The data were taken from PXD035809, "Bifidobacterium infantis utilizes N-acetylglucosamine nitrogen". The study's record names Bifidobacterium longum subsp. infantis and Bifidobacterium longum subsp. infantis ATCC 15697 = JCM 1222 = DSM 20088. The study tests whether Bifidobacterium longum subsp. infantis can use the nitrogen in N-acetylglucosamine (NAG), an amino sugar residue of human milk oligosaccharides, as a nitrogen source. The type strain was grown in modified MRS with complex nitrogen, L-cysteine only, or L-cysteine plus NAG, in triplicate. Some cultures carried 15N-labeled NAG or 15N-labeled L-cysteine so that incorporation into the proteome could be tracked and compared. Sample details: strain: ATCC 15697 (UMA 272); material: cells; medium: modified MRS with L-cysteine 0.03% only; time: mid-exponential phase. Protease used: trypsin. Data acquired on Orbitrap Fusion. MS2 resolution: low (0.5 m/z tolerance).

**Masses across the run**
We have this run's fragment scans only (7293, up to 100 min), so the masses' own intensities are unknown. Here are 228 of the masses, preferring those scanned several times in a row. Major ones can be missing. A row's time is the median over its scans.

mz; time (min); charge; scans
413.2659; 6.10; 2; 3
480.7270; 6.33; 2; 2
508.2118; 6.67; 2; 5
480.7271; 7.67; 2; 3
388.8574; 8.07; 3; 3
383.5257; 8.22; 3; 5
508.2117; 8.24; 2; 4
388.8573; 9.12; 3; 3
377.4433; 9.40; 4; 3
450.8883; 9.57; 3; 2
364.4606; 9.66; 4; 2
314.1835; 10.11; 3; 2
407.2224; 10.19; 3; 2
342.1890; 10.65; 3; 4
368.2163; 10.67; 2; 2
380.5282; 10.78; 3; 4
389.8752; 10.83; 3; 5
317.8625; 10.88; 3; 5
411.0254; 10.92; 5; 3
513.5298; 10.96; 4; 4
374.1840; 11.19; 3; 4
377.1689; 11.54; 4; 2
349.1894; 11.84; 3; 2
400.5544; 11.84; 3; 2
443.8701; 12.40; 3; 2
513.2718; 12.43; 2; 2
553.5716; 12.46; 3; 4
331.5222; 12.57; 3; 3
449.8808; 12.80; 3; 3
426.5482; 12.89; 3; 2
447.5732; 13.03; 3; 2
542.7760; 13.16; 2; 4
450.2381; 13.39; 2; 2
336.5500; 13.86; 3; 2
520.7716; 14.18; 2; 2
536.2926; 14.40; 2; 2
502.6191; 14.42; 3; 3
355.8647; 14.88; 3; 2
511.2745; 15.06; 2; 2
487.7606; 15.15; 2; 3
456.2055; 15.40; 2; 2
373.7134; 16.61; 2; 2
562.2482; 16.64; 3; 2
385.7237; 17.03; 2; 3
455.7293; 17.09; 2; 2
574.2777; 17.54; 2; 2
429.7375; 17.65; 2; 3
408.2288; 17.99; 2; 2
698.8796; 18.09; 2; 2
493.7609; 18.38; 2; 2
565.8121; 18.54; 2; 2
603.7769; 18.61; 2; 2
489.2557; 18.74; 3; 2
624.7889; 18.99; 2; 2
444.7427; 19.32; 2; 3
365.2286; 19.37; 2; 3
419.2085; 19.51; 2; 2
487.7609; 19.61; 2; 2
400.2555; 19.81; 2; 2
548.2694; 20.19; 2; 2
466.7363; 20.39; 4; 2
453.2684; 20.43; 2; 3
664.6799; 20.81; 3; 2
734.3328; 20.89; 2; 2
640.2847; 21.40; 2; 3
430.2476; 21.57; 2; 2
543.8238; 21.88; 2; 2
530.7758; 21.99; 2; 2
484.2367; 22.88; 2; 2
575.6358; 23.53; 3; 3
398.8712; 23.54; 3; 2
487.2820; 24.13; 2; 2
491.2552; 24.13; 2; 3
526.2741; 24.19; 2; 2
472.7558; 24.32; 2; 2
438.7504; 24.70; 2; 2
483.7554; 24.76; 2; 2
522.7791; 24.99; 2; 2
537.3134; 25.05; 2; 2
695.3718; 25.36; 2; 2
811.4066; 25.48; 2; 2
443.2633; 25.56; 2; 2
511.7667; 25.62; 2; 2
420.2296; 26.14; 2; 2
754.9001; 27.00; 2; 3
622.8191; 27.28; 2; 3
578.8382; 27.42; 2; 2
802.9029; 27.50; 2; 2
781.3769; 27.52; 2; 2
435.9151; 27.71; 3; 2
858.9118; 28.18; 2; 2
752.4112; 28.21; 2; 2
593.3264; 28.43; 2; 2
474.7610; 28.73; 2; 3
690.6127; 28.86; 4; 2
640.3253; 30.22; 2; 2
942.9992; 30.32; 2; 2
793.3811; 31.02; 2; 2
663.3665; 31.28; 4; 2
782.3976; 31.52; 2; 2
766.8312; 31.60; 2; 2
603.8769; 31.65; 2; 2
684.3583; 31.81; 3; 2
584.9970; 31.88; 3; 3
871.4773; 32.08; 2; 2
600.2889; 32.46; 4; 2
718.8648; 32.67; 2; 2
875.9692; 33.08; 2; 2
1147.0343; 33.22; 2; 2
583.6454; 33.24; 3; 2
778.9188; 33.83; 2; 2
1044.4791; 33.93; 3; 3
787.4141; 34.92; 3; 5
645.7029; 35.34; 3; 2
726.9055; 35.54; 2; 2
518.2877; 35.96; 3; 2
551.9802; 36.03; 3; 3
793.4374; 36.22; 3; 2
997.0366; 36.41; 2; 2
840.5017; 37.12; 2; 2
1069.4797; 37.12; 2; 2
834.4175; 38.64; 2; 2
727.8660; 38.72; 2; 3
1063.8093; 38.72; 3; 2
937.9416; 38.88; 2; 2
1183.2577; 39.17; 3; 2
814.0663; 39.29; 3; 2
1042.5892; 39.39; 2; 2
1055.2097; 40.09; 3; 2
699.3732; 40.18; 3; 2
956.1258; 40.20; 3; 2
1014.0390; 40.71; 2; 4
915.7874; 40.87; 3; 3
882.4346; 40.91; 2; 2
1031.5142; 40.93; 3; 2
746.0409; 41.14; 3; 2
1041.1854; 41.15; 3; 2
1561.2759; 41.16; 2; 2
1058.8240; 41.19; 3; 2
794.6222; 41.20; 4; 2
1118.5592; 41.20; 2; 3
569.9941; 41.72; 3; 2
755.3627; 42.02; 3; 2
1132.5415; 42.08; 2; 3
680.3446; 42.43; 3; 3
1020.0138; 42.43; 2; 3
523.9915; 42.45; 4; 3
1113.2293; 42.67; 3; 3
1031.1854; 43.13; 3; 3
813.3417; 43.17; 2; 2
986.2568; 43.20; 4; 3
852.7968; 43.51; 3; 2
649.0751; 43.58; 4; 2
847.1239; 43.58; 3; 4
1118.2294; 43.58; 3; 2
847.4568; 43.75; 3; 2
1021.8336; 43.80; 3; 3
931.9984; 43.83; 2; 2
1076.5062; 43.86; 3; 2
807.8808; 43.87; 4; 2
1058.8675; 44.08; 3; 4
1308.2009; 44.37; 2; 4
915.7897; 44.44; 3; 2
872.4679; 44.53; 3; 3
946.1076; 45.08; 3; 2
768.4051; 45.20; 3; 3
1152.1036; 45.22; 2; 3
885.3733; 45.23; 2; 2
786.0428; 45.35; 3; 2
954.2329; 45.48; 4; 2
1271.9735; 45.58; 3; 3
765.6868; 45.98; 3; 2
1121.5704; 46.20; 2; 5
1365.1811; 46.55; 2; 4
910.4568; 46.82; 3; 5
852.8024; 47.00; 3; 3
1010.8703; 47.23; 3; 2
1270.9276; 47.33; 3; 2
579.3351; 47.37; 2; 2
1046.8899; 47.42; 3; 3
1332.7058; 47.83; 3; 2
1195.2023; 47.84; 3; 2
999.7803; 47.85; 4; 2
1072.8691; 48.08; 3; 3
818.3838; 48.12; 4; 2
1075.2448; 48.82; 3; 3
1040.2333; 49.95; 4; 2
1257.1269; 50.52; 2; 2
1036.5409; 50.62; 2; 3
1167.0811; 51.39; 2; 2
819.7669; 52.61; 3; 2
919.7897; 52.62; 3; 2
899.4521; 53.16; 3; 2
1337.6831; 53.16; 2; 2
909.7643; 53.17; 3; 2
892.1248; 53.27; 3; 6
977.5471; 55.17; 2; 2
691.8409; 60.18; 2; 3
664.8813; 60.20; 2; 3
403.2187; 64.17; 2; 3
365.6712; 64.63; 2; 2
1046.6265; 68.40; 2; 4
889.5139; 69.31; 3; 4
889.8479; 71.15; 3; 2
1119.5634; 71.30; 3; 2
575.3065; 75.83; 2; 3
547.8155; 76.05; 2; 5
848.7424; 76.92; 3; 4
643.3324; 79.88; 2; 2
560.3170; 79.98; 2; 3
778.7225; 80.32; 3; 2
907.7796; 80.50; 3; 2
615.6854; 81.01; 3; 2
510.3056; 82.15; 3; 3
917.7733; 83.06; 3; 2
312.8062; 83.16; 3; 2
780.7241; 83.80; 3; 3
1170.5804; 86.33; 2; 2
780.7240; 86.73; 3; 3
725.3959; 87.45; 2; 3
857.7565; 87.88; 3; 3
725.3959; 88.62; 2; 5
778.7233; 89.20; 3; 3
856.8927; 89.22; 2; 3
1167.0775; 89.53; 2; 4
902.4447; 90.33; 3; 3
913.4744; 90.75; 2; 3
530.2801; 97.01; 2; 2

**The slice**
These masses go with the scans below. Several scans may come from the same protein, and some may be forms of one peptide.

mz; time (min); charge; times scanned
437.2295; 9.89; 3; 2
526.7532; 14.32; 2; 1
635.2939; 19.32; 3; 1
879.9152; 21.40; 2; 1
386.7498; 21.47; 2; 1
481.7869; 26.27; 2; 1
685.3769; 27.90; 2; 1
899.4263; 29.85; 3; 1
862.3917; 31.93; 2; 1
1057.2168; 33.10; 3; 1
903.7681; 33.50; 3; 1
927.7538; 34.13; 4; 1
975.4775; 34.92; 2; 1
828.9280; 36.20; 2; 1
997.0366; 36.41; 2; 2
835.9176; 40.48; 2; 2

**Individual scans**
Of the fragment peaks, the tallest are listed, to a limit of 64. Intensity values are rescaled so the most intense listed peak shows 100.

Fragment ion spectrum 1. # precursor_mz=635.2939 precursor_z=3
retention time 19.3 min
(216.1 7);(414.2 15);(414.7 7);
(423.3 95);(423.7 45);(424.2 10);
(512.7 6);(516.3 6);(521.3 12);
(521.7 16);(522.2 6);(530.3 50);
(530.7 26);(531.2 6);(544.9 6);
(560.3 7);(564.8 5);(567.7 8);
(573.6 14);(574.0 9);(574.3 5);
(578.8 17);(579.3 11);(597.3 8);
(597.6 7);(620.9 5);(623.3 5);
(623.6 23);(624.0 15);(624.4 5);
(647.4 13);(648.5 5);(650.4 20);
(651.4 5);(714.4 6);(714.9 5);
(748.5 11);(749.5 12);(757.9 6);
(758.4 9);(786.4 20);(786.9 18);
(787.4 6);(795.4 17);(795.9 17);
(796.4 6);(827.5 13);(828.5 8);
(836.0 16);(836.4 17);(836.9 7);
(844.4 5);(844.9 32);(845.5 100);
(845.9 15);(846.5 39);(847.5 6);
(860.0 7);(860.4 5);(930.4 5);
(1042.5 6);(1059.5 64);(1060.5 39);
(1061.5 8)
Possible identities:
1) TNVEAHDYEPTSQDVAK (90%)
Protein: Periplasmic solute binding protein (Blon_1963, B7GU85)
Annotation: {"y5": 560.3, "y6": 647.4, "y7": 748.5, "y8": 845.5, "y8^2+": 423.3, "y14^2+": 795.4, "y15^2+": 844.9, "b2": 216.1, "b8": 930.4, "b9": 1059.5, "b9^2+": 530.3, "b10^2+": 578.8, "y8-18": 827.5, "b9-17": 1042.5, "b9-18^2+": 521.3, "y4-18 or y8-18^2+": 414.2, "y6 13C": 648.5, "b9 13C": 1060.5}

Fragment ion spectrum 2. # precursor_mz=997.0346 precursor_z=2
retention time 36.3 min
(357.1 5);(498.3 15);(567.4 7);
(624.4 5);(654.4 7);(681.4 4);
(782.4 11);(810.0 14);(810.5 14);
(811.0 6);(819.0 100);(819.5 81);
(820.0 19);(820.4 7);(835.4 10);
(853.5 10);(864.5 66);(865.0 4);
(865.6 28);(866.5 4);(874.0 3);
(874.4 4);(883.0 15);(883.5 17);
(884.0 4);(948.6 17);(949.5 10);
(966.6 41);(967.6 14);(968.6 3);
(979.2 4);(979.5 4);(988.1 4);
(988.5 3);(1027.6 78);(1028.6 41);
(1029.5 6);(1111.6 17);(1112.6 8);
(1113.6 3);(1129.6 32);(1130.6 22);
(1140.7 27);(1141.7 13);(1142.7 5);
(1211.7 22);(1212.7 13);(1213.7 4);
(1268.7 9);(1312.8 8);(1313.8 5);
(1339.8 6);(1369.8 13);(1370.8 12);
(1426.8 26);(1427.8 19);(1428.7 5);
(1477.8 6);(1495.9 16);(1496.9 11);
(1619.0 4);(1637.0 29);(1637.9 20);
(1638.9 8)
Possible identities:
1) DLQPIGGTAIYPLGVYSTK (99%)
Protein: NLPA lipoprotein (Blon_1721, B7GSW7)
Annotation: {"y4": 498.3, "y6": 654.4, "y8": 864.5, "y9": 1027.6, "y10": 1140.7, "y11": 1211.7, "y12": 1312.8, "y13": 1369.8, "y14": 1426.8, "y16": 1637.0, "y16^2+": 819.0, "y17^2+": 883.0, "b3": 357.1, "b5": 567.4, "b6": 624.4, "b7": 681.4, "b8": 782.4, "b9": 853.5, "b10": 966.6, "b11": 1129.6, "b13": 1339.8, "b15": 1495.9, "y16-18": 1619.0, "y16-18^2+": 810.0, "y17-18^2+": 874.0, "b9-18": 835.4, "b10-18": 948.6, "b11-18": 1111.6, "b15-18": 1477.8, "parent-18^2+": 988.1, "b10 13C": 967.6, "y9 13C": 1028.6, "b11 13C": 1130.6, "y10 13C": 1141.7, "y11 13C": 1212.7, "y12 13C": 1313.8, "y13 13C": 1370.8, "y14 13C": 1427.8, "b15 13C": 1496.9, "y16 13C": 1637.9}

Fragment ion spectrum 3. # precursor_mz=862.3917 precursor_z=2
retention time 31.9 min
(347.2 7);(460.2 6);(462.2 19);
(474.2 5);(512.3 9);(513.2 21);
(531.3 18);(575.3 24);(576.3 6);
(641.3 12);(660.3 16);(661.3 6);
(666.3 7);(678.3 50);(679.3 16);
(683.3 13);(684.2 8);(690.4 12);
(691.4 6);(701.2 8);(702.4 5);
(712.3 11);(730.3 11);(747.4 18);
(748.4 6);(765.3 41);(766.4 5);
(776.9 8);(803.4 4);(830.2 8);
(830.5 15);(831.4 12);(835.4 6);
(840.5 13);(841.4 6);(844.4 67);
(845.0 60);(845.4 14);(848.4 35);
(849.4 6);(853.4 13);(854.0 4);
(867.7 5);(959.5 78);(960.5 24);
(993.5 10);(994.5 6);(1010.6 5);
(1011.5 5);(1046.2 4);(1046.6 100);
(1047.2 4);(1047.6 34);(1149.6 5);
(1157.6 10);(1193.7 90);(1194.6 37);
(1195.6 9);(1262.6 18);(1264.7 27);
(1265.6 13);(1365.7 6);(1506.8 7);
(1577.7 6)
Possible identities:
1) GDWTAFSTPADIDEAK (99%)
Protein: NLPA lipoprotein (Blon_1721, B7GSW7)
Annotation: {"y3": 347.2, "y4": 462.2, "y5": 575.3, "y6": 690.4, "y9": 959.5, "y10": 1046.6, "y11": 1193.7, "y12": 1264.7, "y13": 1365.7, "y13^2+": 683.3, "b4": 460.2, "b5": 531.3, "b6": 678.3, "b7": 765.3, "b11": 1149.6, "b12": 1262.6, "b14": 1506.8, "b15": 1577.7, "y8-18": 840.5, "b5-18": 513.2, "b6-18": 660.3, "b7-18": 747.4, "b8-18": 848.4, "parent-18^2+": 853.4, "y5 13C": 576.3, "b6 13C": 679.3, "y6 13C": 691.4, "b7 13C": 766.4, "y9 13C": 960.5, "y11 13C": 1194.6, "y12 13C": 1265.6}

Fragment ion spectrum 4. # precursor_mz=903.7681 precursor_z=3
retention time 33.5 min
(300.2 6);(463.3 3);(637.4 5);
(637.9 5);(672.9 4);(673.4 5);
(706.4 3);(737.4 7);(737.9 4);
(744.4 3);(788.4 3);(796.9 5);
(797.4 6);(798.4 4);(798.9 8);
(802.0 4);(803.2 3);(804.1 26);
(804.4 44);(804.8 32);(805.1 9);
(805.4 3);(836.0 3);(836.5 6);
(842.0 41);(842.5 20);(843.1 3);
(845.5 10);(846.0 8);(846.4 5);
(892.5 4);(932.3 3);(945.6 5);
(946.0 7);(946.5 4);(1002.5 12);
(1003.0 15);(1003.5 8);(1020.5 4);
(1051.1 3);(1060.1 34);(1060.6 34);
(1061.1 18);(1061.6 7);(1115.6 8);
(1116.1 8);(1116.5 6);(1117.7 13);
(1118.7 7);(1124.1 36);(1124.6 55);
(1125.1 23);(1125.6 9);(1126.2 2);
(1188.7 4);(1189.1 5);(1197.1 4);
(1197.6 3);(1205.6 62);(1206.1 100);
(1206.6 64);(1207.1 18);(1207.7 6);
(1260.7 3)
Possible identities:
1) DAIYQDNAESEEARPYINVWVAR (99%)
Protein: NLPA lipoprotein (Blon_1721, B7GSW7)
Annotation: {"y6": 744.4, "y9": 1117.7, "y10^2+": 637.4, "y11^2+": 672.9, "y12^2+": 737.4, "y13^2+": 802.0, "y16^2+": 945.6, "y18^2+": 1060.1, "y19^2+": 1124.1, "y20^2+": 1205.6, "y20^3+": 804.4, "y21^3+": 842.0, "b3": 300.2, "b4": 463.3, "b6": 706.4, "b14^2+": 796.9, "b15^2+ or y14^2+": 845.5, "y17^2+ or y8-18": 1002.5, "y9 13C": 1118.7}

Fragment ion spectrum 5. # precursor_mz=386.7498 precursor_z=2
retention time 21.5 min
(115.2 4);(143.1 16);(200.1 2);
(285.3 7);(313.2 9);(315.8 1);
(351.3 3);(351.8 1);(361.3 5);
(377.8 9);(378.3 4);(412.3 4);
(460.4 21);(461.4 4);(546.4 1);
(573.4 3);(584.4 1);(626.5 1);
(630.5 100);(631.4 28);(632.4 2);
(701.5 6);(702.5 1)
Possible identities:
1) AAGLVTLK (99%)
Protein: NLPA lipoprotein (Blon_1721, B7GSW7)
Annotation: {"y3": 361.3, "y4": 460.4, "y5": 573.4, "y6": 630.5, "y7": 701.5, "y7^2+": 351.3, "b2": 143.1, "b3": 200.1, "b4": 313.2, "b5": 412.3, "b7": 626.5, "a2": 115.2, "a4": 285.3, "parent-18^2+": 377.8, "y4 13C": 461.4, "y6 13C": 631.4, "y7 13C": 702.5}

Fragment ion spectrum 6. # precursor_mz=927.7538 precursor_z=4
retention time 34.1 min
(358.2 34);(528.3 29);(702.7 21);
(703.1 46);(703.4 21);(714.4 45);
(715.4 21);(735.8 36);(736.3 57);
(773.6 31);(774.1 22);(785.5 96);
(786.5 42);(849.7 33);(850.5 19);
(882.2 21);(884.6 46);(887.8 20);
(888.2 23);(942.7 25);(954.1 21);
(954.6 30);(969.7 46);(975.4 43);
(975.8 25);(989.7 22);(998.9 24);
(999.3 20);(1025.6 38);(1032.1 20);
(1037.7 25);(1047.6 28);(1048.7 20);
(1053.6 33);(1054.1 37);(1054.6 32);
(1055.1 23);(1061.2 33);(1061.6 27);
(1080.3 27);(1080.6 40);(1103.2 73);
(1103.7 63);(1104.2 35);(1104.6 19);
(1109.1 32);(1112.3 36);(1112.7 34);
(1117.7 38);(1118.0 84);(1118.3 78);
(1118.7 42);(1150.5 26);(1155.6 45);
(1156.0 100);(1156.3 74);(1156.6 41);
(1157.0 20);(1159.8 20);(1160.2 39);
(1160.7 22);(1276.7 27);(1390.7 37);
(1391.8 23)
Possible identities:
1) VTPLKAEQVATTLKDPTIAAGVINNDYVADAGLNPK (90%)
Protein: NLPA lipoprotein (Blon_1721, B7GSW7)
Annotation: {"y3": 358.2, "y5": 528.3, "y7": 714.4, "y8": 785.5, "y9": 884.6, "y10": 1047.6, "y12": 1276.7, "y13": 1390.7, "b10": 1037.7, "b18^2+": 954.1, "b19^2+": 989.7, "b21^2+": 1053.6, "b21^3+": 703.1, "b22^2+": 1103.2, "b23^2+": 1159.8, "b23^3+": 773.6, "b26^3+": 888.2, "b28^3+": 975.4, "b31^3+": 1061.2, "b32^3+": 1080.3, "b33^3+": 1118.0, "b34^3+": 1156.0, "y7 13C": 715.4, "y8 13C": 786.5, "y10 13C": 1048.7, "y13 13C": 1391.8}

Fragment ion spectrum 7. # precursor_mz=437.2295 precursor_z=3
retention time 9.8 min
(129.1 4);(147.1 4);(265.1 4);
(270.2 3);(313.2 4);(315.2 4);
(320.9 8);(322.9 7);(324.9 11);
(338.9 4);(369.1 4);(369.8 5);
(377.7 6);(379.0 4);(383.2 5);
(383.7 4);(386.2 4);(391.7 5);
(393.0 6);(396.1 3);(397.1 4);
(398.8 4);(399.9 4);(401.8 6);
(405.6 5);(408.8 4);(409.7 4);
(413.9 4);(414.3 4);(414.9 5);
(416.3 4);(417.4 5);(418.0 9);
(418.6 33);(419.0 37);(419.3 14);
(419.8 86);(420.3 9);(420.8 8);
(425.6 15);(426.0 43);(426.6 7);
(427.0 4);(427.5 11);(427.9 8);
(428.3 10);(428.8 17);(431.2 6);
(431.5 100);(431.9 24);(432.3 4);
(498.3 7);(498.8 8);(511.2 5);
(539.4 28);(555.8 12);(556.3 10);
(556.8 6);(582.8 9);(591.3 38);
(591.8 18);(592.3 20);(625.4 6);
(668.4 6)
Possible identities:
1) KADVNNETYKK (99%)
Protein: NLPA lipoprotein (Blon_1721, B7GSW7)
Annotation: {"y1": 147.1, "y4": 539.4, "y5": 668.4, "y6^2+": 391.7, "y8^2+": 498.8, "y9^2+": 555.8, "y10^2+": 591.3, "b3": 315.2, "b4": 414.3, "b8-18^2+": 427.9, "parent-18^3+": 431.5}

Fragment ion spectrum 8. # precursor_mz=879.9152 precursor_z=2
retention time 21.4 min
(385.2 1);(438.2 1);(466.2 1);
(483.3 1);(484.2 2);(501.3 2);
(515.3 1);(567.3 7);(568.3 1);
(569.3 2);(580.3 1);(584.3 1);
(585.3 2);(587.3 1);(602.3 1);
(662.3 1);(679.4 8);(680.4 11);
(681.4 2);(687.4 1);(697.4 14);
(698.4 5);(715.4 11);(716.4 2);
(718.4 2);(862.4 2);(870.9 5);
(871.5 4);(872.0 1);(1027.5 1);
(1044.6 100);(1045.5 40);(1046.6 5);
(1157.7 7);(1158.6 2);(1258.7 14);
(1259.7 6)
Possible identities:
1) QGDTVTIPNDETNQAR (90%)
Protein: NLPA lipoprotein (Blon_1721, B7GSW7)
Annotation: {"y6": 718.4, "y9": 1044.6, "y10": 1157.7, "y11": 1258.7, "y12^2+": 679.4, "b7": 715.4, "b4-17": 385.2, "b5-18": 483.3, "b5-17": 484.2, "b6-18": 584.3, "b6-17": 585.3, "b7-18": 697.4, "parent-18^2+": 870.9, "b7 13C": 716.4, "y9 13C": 1045.5, "y10 13C": 1158.6, "y11 13C": 1259.7}

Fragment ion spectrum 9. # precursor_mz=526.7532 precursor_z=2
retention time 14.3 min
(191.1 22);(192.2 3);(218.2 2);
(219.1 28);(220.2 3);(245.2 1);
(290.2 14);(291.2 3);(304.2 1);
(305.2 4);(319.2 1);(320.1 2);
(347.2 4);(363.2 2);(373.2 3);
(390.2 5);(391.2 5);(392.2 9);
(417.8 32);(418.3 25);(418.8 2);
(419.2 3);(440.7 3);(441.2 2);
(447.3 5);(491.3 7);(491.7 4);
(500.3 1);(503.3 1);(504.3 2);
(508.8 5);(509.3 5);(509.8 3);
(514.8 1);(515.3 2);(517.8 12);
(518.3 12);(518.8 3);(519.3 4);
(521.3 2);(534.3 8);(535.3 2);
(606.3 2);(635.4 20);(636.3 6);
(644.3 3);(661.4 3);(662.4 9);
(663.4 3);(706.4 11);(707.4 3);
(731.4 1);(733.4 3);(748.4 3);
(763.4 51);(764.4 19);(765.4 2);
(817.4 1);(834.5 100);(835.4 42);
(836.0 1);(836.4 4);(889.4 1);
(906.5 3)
Possible identities:
1) AFAGANESSAK (99%)
Protein: NLPA lipoprotein (Blon_1721, B7GSW7)
Annotation: {"y2": 218.2, "y3": 305.2, "y4": 392.2, "y6": 635.4, "y7": 706.4, "y8": 763.4, "y9": 834.5, "y9^2+": 417.8, "y10^2+": 491.3, "b2": 219.1, "b3": 290.2, "b4": 347.2, "b5": 418.3, "b7": 661.4, "b8": 748.4, "b10": 906.5, "b6-17": 515.3, "b7-17": 644.3, "a2": 191.1, "a5": 390.2, "parent-18^2+": 517.8, "y6 13C": 636.3, "y7 13C": 707.4, "y8 13C": 764.4}

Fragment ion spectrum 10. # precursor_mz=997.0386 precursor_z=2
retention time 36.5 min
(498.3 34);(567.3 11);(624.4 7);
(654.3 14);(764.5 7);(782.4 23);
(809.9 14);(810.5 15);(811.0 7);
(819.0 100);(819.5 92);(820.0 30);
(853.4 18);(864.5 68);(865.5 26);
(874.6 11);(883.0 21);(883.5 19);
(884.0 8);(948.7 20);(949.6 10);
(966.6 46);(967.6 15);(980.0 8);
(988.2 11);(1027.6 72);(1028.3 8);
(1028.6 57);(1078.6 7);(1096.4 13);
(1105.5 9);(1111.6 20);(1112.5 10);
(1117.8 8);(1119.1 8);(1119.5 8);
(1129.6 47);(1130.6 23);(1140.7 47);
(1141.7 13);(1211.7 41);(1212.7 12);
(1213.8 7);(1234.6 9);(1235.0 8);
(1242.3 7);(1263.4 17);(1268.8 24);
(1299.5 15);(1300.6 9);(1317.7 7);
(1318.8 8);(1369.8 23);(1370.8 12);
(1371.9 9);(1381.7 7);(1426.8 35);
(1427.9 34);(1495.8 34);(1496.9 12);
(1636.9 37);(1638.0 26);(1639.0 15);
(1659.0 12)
Same precursor as scan 2 and at about the same time. Recurring here: scan 2's y9, y10, y11, y13, y14, y16, y16^2+ and y17^2+.
Possible identities:
1) DLQPIGGTAIYPLGVYSTK (99%)
Protein: NLPA lipoprotein (Blon_1721, B7GSW7)
Annotation: {"y4": 498.3, "y6": 654.3, "y8": 864.5, "y9": 1027.6, "y10": 1140.7, "y11": 1211.7, "y13": 1369.8, "y14": 1426.8, "y16": 1636.9, "y16^2+": 819.0, "y17^2+": 883.0, "b5": 567.3, "b6": 624.4, "b8": 782.4, "b9": 853.4, "b10": 966.6, "b11": 1129.6, "b15": 1495.8, "b16": 1659.0, "b8-18": 764.5, "b11-18": 1111.6, "parent-18^2+": 988.2, "y8 13C": 865.5, "b10 13C": 967.6, "b11-18 13C": 1112.5, "b11 13C": 1130.6, "y10 13C": 1141.7, "y11 13C": 1212.7, "y13 13C": 1370.8, "y14 13C": 1427.9, "b15 13C": 1496.9, "y16 13C": 1638.0}

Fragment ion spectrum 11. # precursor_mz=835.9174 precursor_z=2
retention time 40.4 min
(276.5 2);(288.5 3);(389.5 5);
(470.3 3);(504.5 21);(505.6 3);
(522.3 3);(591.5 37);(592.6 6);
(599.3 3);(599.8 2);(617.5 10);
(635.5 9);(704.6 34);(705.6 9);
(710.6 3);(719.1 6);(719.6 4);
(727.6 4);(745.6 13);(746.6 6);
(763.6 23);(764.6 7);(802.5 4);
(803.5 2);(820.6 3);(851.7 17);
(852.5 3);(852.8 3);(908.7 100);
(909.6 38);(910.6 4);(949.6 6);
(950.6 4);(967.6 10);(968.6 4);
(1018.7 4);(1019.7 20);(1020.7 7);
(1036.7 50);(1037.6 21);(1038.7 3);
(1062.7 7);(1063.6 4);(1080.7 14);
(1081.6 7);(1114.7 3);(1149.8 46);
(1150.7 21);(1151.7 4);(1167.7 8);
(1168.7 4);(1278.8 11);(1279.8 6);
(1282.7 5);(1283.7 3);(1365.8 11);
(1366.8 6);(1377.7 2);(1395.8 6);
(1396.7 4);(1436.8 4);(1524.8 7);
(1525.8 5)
Possible identities:
1) FSASELQGFLSDIEK (99%)
Protein: NLPA lipoprotein (Blon_1721, B7GSW7)
Annotation: {"y4": 504.5, "y5": 591.5, "y6": 704.6, "y7": 851.7, "y8": 908.7, "y9": 1036.7, "y10": 1149.8, "y11": 1278.8, "y12": 1365.8, "y13": 1436.8, "y13^2+": 719.1, "b5": 522.3, "b6": 635.5, "b7": 763.6, "b8": 820.6, "b9": 967.6, "b10": 1080.7, "b11": 1167.7, "b12": 1282.7, "b13": 1395.8, "b14": 1524.8, "y9-18": 1018.7, "y9-17": 1019.7, "b6-18": 617.5, "b7-18": 745.6, "b8-18": 802.5, "b9-18": 949.6, "b10-18": 1062.7, "b13-18": 1377.7, "y4 13C": 505.6, "y5 13C": 592.6, "y6 13C": 705.6, "b7 13C": 764.6, "y7 13C": 852.5, "y8 13C": 909.6, "b9 13C": 968.6, "y9-17 13C": 1020.7, "y9 13C": 1037.6, "b10 13C": 1081.6, "b11 13C": 1168.7, "y11 13C": 1279.8, "b12 13C": 1283.7, "y12 13C": 1366.8, "b13 13C": 1396.7, "b14 13C": 1525.8}

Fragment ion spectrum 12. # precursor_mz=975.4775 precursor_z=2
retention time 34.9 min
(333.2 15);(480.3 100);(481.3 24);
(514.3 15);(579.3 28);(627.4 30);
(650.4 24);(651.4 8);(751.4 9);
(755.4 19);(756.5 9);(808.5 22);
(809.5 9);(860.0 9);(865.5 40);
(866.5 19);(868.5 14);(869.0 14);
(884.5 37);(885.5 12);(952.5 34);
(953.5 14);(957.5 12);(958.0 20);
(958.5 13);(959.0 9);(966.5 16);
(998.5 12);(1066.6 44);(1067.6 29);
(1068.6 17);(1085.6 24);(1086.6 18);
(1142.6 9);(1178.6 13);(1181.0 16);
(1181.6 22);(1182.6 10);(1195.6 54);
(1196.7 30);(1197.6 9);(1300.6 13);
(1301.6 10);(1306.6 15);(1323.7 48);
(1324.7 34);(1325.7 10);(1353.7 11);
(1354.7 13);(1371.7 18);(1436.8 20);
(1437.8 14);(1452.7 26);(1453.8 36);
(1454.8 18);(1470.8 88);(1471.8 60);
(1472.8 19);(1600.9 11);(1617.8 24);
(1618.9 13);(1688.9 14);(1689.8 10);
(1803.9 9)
Possible identities:
1) DVLDALQENSGGTAVFADK (99%)
Protein: NLPA lipoprotein (Blon_1721, B7GSW7)
Annotation: {"y3": 333.2, "y4": 480.3, "y5": 579.3, "y6": 650.4, "y7": 751.4, "y8": 808.5, "y9": 865.5, "y10": 952.5, "y11": 1066.6, "y12": 1195.6, "y13": 1323.7, "y14": 1436.8, "y17^2+": 868.5, "b5": 514.3, "b6": 627.4, "b7": 755.4, "b8": 884.5, "b9": 998.5, "b10": 1085.6, "b11": 1142.6, "b13": 1300.6, "b14": 1371.7, "b15": 1470.8, "b16": 1617.8, "b17": 1688.9, "b18": 1803.9, "y12-17": 1178.6, "y13-17": 1306.6, "b12-18": 1181.6, "b14-18": 1353.7, "b14-17": 1354.7, "b15-18": 1452.7, "b15-17": 1453.8, "b16-17": 1600.9, "parent-18^2+": 966.5, "y4 13C": 481.3, "y6 13C": 651.4, "b7 13C": 756.5, "y8 13C": 809.5, "b8 13C": 885.5, "y10 13C": 953.5, "b10 13C": 1086.6, "y12 13C": 1196.7, "b13 13C": 1301.6, "y13 13C": 1324.7, "y14 13C": 1437.8, "b15-17 13C": 1454.8, "b15 13C": 1471.8, "b16 13C": 1618.9, "b17 13C": 1689.8}

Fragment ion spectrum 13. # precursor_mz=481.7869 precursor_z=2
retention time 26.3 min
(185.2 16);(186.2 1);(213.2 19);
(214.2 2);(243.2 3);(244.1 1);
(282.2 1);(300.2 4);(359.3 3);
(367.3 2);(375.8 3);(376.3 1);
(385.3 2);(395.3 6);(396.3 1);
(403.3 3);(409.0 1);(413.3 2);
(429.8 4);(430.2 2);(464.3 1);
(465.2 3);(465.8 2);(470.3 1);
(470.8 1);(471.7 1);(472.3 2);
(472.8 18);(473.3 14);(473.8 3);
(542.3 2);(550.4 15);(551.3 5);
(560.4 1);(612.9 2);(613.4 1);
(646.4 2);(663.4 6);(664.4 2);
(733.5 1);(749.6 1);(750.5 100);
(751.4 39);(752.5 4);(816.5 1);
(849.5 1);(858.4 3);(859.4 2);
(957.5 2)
Possible identities:
1) LVSIFQQK (99%)
Protein: NLPA lipoprotein (Blon_1721, B7GSW7)
Annotation: {"y3": 403.3, "y4": 550.4, "y5": 663.4, "y6": 750.5, "y6^2+": 375.8, "b2": 213.2, "b3": 300.2, "b4": 413.3, "b5": 560.4, "b7": 816.5, "y5-17": 646.4, "b4-18": 395.3, "a2": 185.2, "parent-18^2+": 472.8, "b4-18 13C": 396.3, "y4 13C": 551.3, "y5 13C": 664.4, "y6 13C": 751.4}

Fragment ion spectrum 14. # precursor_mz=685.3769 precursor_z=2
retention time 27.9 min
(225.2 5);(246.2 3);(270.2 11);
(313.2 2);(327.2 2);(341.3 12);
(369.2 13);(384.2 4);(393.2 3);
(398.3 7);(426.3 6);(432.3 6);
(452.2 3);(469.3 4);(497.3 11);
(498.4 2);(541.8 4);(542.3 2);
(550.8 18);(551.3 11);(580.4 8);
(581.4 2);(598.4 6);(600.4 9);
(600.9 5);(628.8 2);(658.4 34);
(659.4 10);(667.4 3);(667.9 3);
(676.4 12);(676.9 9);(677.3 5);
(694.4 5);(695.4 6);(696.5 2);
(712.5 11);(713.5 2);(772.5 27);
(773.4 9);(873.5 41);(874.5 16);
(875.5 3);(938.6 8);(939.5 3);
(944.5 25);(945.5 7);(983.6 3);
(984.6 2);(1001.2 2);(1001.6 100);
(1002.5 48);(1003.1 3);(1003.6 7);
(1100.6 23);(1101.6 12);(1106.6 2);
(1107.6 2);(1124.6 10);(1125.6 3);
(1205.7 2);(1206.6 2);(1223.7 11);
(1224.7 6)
Possible identities:
1) IGVVGATNPEWVK (99%)
Protein: NLPA lipoprotein (Blon_1721, B7GSW7)
Annotation: {"y2": 246.2, "y3": 432.3, "y5": 658.4, "y6": 772.5, "y7": 873.5, "y8": 944.5, "y9": 1001.6, "y10": 1100.6, "y10^2+": 550.8, "y11^2+": 600.4, "y12^2+": 628.8, "b3": 270.2, "b4": 369.2, "b5": 426.3, "b6": 497.3, "b7": 598.4, "b8": 712.5, "b10": 938.6, "b11": 1124.6, "b12": 1223.7, "y9-18": 983.6, "b7-18": 580.4, "b8-18": 694.4, "b8-17": 695.4, "b11-18": 1106.6, "b12-18": 1205.7, "b12-17": 1206.6, "a4": 341.3, "a5": 398.3, "a6": 469.3, "parent-18^2+": 676.4, "b6 13C": 498.4, "y5 13C": 659.4, "b8-17 13C": 696.5, "b8 13C": 713.5, "y6 13C": 773.4, "y7 13C": 874.5, "b10 13C": 939.5, "y8 13C": 945.5, "y9 13C": 1002.5, "y10 13C": 1101.6, "b11 13C": 1125.6, "b12 13C": 1224.7}

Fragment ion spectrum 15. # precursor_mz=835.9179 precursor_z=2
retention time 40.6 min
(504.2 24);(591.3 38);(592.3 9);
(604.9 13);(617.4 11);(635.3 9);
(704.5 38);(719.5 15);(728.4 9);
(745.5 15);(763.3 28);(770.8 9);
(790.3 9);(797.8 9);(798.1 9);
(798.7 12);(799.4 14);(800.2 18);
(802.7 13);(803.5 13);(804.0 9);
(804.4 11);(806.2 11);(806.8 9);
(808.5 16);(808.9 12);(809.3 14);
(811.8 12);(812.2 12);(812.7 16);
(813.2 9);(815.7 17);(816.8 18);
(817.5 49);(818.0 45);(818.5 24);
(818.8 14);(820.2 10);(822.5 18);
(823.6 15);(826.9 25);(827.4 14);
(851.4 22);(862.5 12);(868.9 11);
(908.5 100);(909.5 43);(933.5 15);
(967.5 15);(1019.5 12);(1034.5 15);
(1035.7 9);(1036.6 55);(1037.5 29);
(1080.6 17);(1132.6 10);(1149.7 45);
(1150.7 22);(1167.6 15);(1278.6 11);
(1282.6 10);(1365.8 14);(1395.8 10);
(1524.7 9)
Same precursor as scan 11 and at about the same time. Shared peaks include that scan's y5, y6, y7, y8, y9, y10, y11 and y12.
Possible identities:
1) FSASELQGFLSDIEK (99%)
Protein: NLPA lipoprotein (Blon_1721, B7GSW7)
Annotation: {"y5": 591.3, "y6": 704.5, "y7": 851.4, "y8": 908.5, "y9": 1036.6, "y10": 1149.7, "y11": 1278.6, "y12": 1365.8, "b6": 635.3, "b7": 763.3, "b9": 967.5, "b10": 1080.6, "b11": 1167.6, "b12": 1282.6, "b13": 1395.8, "b14": 1524.7, "y9-17": 1019.5, "y10-17": 1132.6, "b6-18": 617.4, "b7-18": 745.5, "b5-18 or y4": 504.2, "parent-18^2+": 826.9, "y5 13C": 592.3, "y8 13C": 909.5, "y9 13C": 1037.5, "y10 13C": 1150.7}

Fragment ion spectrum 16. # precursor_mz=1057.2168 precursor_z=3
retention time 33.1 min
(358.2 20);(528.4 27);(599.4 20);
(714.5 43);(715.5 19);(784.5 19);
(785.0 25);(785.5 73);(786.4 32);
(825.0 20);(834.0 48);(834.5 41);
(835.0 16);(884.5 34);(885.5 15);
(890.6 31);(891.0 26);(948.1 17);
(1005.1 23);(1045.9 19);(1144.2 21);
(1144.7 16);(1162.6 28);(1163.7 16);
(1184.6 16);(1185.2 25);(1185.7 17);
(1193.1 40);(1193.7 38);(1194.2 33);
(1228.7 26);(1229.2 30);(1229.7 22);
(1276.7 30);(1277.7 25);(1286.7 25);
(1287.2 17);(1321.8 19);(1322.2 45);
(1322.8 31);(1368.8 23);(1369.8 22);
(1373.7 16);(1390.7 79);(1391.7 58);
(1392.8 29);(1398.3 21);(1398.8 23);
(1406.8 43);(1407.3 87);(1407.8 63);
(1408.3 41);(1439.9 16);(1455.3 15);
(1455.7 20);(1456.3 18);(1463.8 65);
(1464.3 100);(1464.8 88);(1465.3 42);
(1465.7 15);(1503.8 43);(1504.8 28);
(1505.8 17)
Compared with scan 6, this peptide measures about 538.36 Da lighter. Shared peaks include scan 6's y3, y5, y7, y8, y9, y12 and y13. Moved by the same mass, divided by the ion's charge: that scan's b21^2+ to 784.5 (b16^2+ here), b22^2+ to 834.0 (b17^2+ here), b23^2+ to 890.6 (b18^2+ here).
Possible identities:
1) AEQVATTLKDPTIAAGVINNDYVADAGLNPK (90%)
Protein: NLPA lipoprotein (Blon_1721, B7GSW7)
Annotation: {"y3": 358.2, "y5": 528.4, "y6": 599.4, "y7": 714.5, "y8": 785.5, "y9": 884.5, "y11": 1162.6, "y12": 1276.7, "y13": 1390.7, "y14": 1503.8, "b13": 1368.8, "b14": 1439.9, "b16^2+": 784.5, "b17^2+": 834.0, "b18^2+": 890.6, "b23^2+": 1193.1, "b24^2+": 1228.7, "b26^2+": 1321.8, "b28^2+": 1406.8, "b29^2+": 1463.8, "y11-18": 1144.7, "y13-17": 1373.7, "b17-18^2+": 825.0, "y7 13C": 715.5, "y8 13C": 786.4, "y9 13C": 885.5, "y11 13C": 1163.7, "y12 13C": 1277.7, "b13 13C": 1369.8, "y13 13C": 1391.7, "y14 13C": 1504.8}

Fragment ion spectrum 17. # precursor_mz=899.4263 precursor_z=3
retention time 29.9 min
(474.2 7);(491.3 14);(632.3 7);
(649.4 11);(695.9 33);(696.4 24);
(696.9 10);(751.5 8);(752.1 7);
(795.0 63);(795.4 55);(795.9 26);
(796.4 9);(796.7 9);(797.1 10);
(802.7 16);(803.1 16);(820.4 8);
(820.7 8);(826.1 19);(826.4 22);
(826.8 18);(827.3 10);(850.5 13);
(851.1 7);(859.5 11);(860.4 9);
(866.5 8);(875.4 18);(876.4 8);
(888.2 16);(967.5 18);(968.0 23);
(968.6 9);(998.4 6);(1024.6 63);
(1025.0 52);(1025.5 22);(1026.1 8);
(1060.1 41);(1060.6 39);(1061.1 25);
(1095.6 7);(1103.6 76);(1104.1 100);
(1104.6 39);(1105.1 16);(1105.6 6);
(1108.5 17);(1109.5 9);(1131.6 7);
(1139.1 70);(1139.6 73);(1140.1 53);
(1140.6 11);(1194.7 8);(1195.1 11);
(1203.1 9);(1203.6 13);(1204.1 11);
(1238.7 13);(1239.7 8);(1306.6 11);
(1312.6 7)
Possible identities:
1) GYAQASANESEPTPADIKDFQDTLK (99%)
Protein: Periplasmic solute binding protein (Blon_1963, B7GU85)
Annotation: {"y6": 751.5, "y7": 866.5, "y12^2+": 695.9, "y14^2+": 795.0, "y15^2+": 859.5, "y17^2+": 968.0, "y18^2+": 1024.6, "y19^2+": 1060.1, "y20^2+": 1103.6, "y21^2+": 1139.1, "y22^2+": 1203.1, "y22^3+": 802.7, "y23^2+": 1238.7, "y23^3+": 826.4, "b5": 491.3, "b7": 649.4, "b11": 1108.5, "b13": 1306.6, "b5-17": 474.2, "b7-17": 632.3, "b9-17": 875.4, "b9-17 13C": 876.4, "b11 13C": 1109.5}

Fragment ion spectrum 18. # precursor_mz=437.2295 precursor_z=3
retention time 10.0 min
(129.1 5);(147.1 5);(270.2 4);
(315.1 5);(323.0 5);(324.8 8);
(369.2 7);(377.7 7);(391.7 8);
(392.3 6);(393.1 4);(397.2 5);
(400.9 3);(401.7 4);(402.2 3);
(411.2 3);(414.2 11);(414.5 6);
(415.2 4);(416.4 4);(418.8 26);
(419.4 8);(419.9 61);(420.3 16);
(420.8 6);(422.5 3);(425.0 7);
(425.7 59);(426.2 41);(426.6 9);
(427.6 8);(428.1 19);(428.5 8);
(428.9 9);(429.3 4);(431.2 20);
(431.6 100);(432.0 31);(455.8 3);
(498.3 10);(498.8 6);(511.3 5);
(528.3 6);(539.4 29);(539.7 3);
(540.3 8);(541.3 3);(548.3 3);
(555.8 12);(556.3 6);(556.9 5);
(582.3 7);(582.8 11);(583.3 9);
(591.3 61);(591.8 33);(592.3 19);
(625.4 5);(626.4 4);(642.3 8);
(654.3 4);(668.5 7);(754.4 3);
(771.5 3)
The same precursor as scan 7 and at about the same time. Recurring here: that scan's b4, y1, y4, y5, y6^2+, y8^2+, y9^2+ and y10^2+.
Possible identities:
1) KADVNNETYKK (99%)
Protein: NLPA lipoprotein (Blon_1721, B7GSW7)
Annotation: {"y1": 147.1, "y4": 539.4, "y5": 668.5, "y6^2+": 391.7, "y8^2+": 498.3, "y9^2+": 555.8, "y10^2+": 591.3, "b3": 315.1, "b4": 414.2, "b5": 528.3, "b6": 642.3, "b7": 771.5, "y3-18": 420.3, "b4-17": 397.2, "b8-18^2+ or b8-17^2+": 428.1, "parent-18^3+": 431.6}

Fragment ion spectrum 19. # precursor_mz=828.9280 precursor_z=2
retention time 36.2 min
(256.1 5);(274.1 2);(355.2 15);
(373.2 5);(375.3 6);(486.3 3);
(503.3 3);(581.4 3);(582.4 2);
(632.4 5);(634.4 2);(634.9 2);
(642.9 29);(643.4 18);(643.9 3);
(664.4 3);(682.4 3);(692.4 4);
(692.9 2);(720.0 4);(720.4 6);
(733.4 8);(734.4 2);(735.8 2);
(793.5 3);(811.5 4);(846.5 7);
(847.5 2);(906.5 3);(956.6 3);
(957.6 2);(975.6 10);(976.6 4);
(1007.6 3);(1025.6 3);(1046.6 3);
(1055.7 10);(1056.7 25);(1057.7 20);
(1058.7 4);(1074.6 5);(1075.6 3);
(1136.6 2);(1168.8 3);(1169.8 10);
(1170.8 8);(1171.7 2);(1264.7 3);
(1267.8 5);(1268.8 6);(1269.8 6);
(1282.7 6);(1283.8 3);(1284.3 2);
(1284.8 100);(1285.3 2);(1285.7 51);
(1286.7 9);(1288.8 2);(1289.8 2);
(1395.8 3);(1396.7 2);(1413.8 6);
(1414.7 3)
Possible identities:
1) DASVPIVELTEQMPK (99%)
Protein: Periplasmic solute binding protein (Blon_1963, B7GU85)
Annotation: {"y3": 375.3, "y4": 503.3, "y5": 632.4, "y6": 733.4, "y7": 846.5, "y8": 975.6, "y9": 1074.6, "y11": 1284.8, "y11^2+": 642.9, "y12^2+": 692.4, "b3": 274.1, "b4": 373.2, "b7": 682.4, "b8": 811.5, "b10": 1025.6, "b12": 1282.7, "b13": 1413.8, "y4-17": 486.3, "y9-18": 1056.7, "y10-18": 1169.8, "y11-17": 1267.8, "b3-18": 256.1, "b4-18": 355.2, "b7-18": 664.4, "b8-18": 793.5, "b9-18": 906.5, "b10-18": 1007.6, "b11-18": 1136.6, "b12-18": 1264.7, "b13-18": 1395.8, "y6 13C": 734.4, "y7 13C": 847.5, "y8 13C": 976.6, "y9-18 13C": 1057.7, "y9 13C": 1075.6, "y10-18 13C": 1170.8, "b12 13C": 1283.8, "b13 13C": 1414.7}

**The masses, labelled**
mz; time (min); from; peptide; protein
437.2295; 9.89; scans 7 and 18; KADVNNETYKK; NLPA lipoprotein (B7GSW7)
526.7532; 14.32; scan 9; AFAGANESSAK; NLPA lipoprotein (B7GSW7)
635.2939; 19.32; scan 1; TNVEAHDYEPTSQDVAK; Periplasmic solute binding protein (B7GU85)
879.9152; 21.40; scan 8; QGDTVTIPNDETNQAR; NLPA lipoprotein (B7GSW7)
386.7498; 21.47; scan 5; AAGLVTLK; NLPA lipoprotein (B7GSW7)
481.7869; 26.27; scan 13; LVSIFQQK; NLPA lipoprotein (B7GSW7)
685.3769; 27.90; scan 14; IGVVGATNPEWVK; NLPA lipoprotein (B7GSW7)
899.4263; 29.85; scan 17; GYAQASANESEPTPADIKDFQDTLK; Periplasmic solute binding protein (B7GU85)
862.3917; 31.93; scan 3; GDWTAFSTPADIDEAK; NLPA lipoprotein (B7GSW7)
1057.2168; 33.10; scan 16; AEQVATTLKDPTIAAGVINNDYVADAGLNPK; NLPA lipoprotein (B7GSW7)
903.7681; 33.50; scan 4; DAIYQDNAESEEARPYINVWVAR; NLPA lipoprotein (B7GSW7)
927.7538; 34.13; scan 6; VTPLKAEQVATTLKDPTIAAGVINNDYVADAGLNPK; NLPA lipoprotein (B7GSW7)
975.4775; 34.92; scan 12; DVLDALQENSGGTAVFADK; NLPA lipoprotein (B7GSW7)
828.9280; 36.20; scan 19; DASVPIVELTEQMPK; Periplasmic solute binding protein (B7GU85)
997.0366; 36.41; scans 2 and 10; DLQPIGGTAIYPLGVYSTK; NLPA lipoprotein (B7GSW7)
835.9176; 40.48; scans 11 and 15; FSASELQGFLSDIEK; NLPA lipoprotein (B7GSW7)

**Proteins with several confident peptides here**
- Scans 1, 17 and 19: 3 peptides of Periplasmic solute binding protein (Blon_1963, B7GU85). These scans cover residues 77-93, 221-245 and 272-286 of its 307 residues.
- Scans 2, 3, 4, 5, 6, 7, 8, 9, 10, 11, 12, 13, 14, 15, 16 and 18: 13 peptides of NLPA lipoprotein (Blon_1721, B7GSW7). These scans cover residues 30-40, 49-61, 114-132, 141-156, 163-186 and 191-302 of its 308 residues.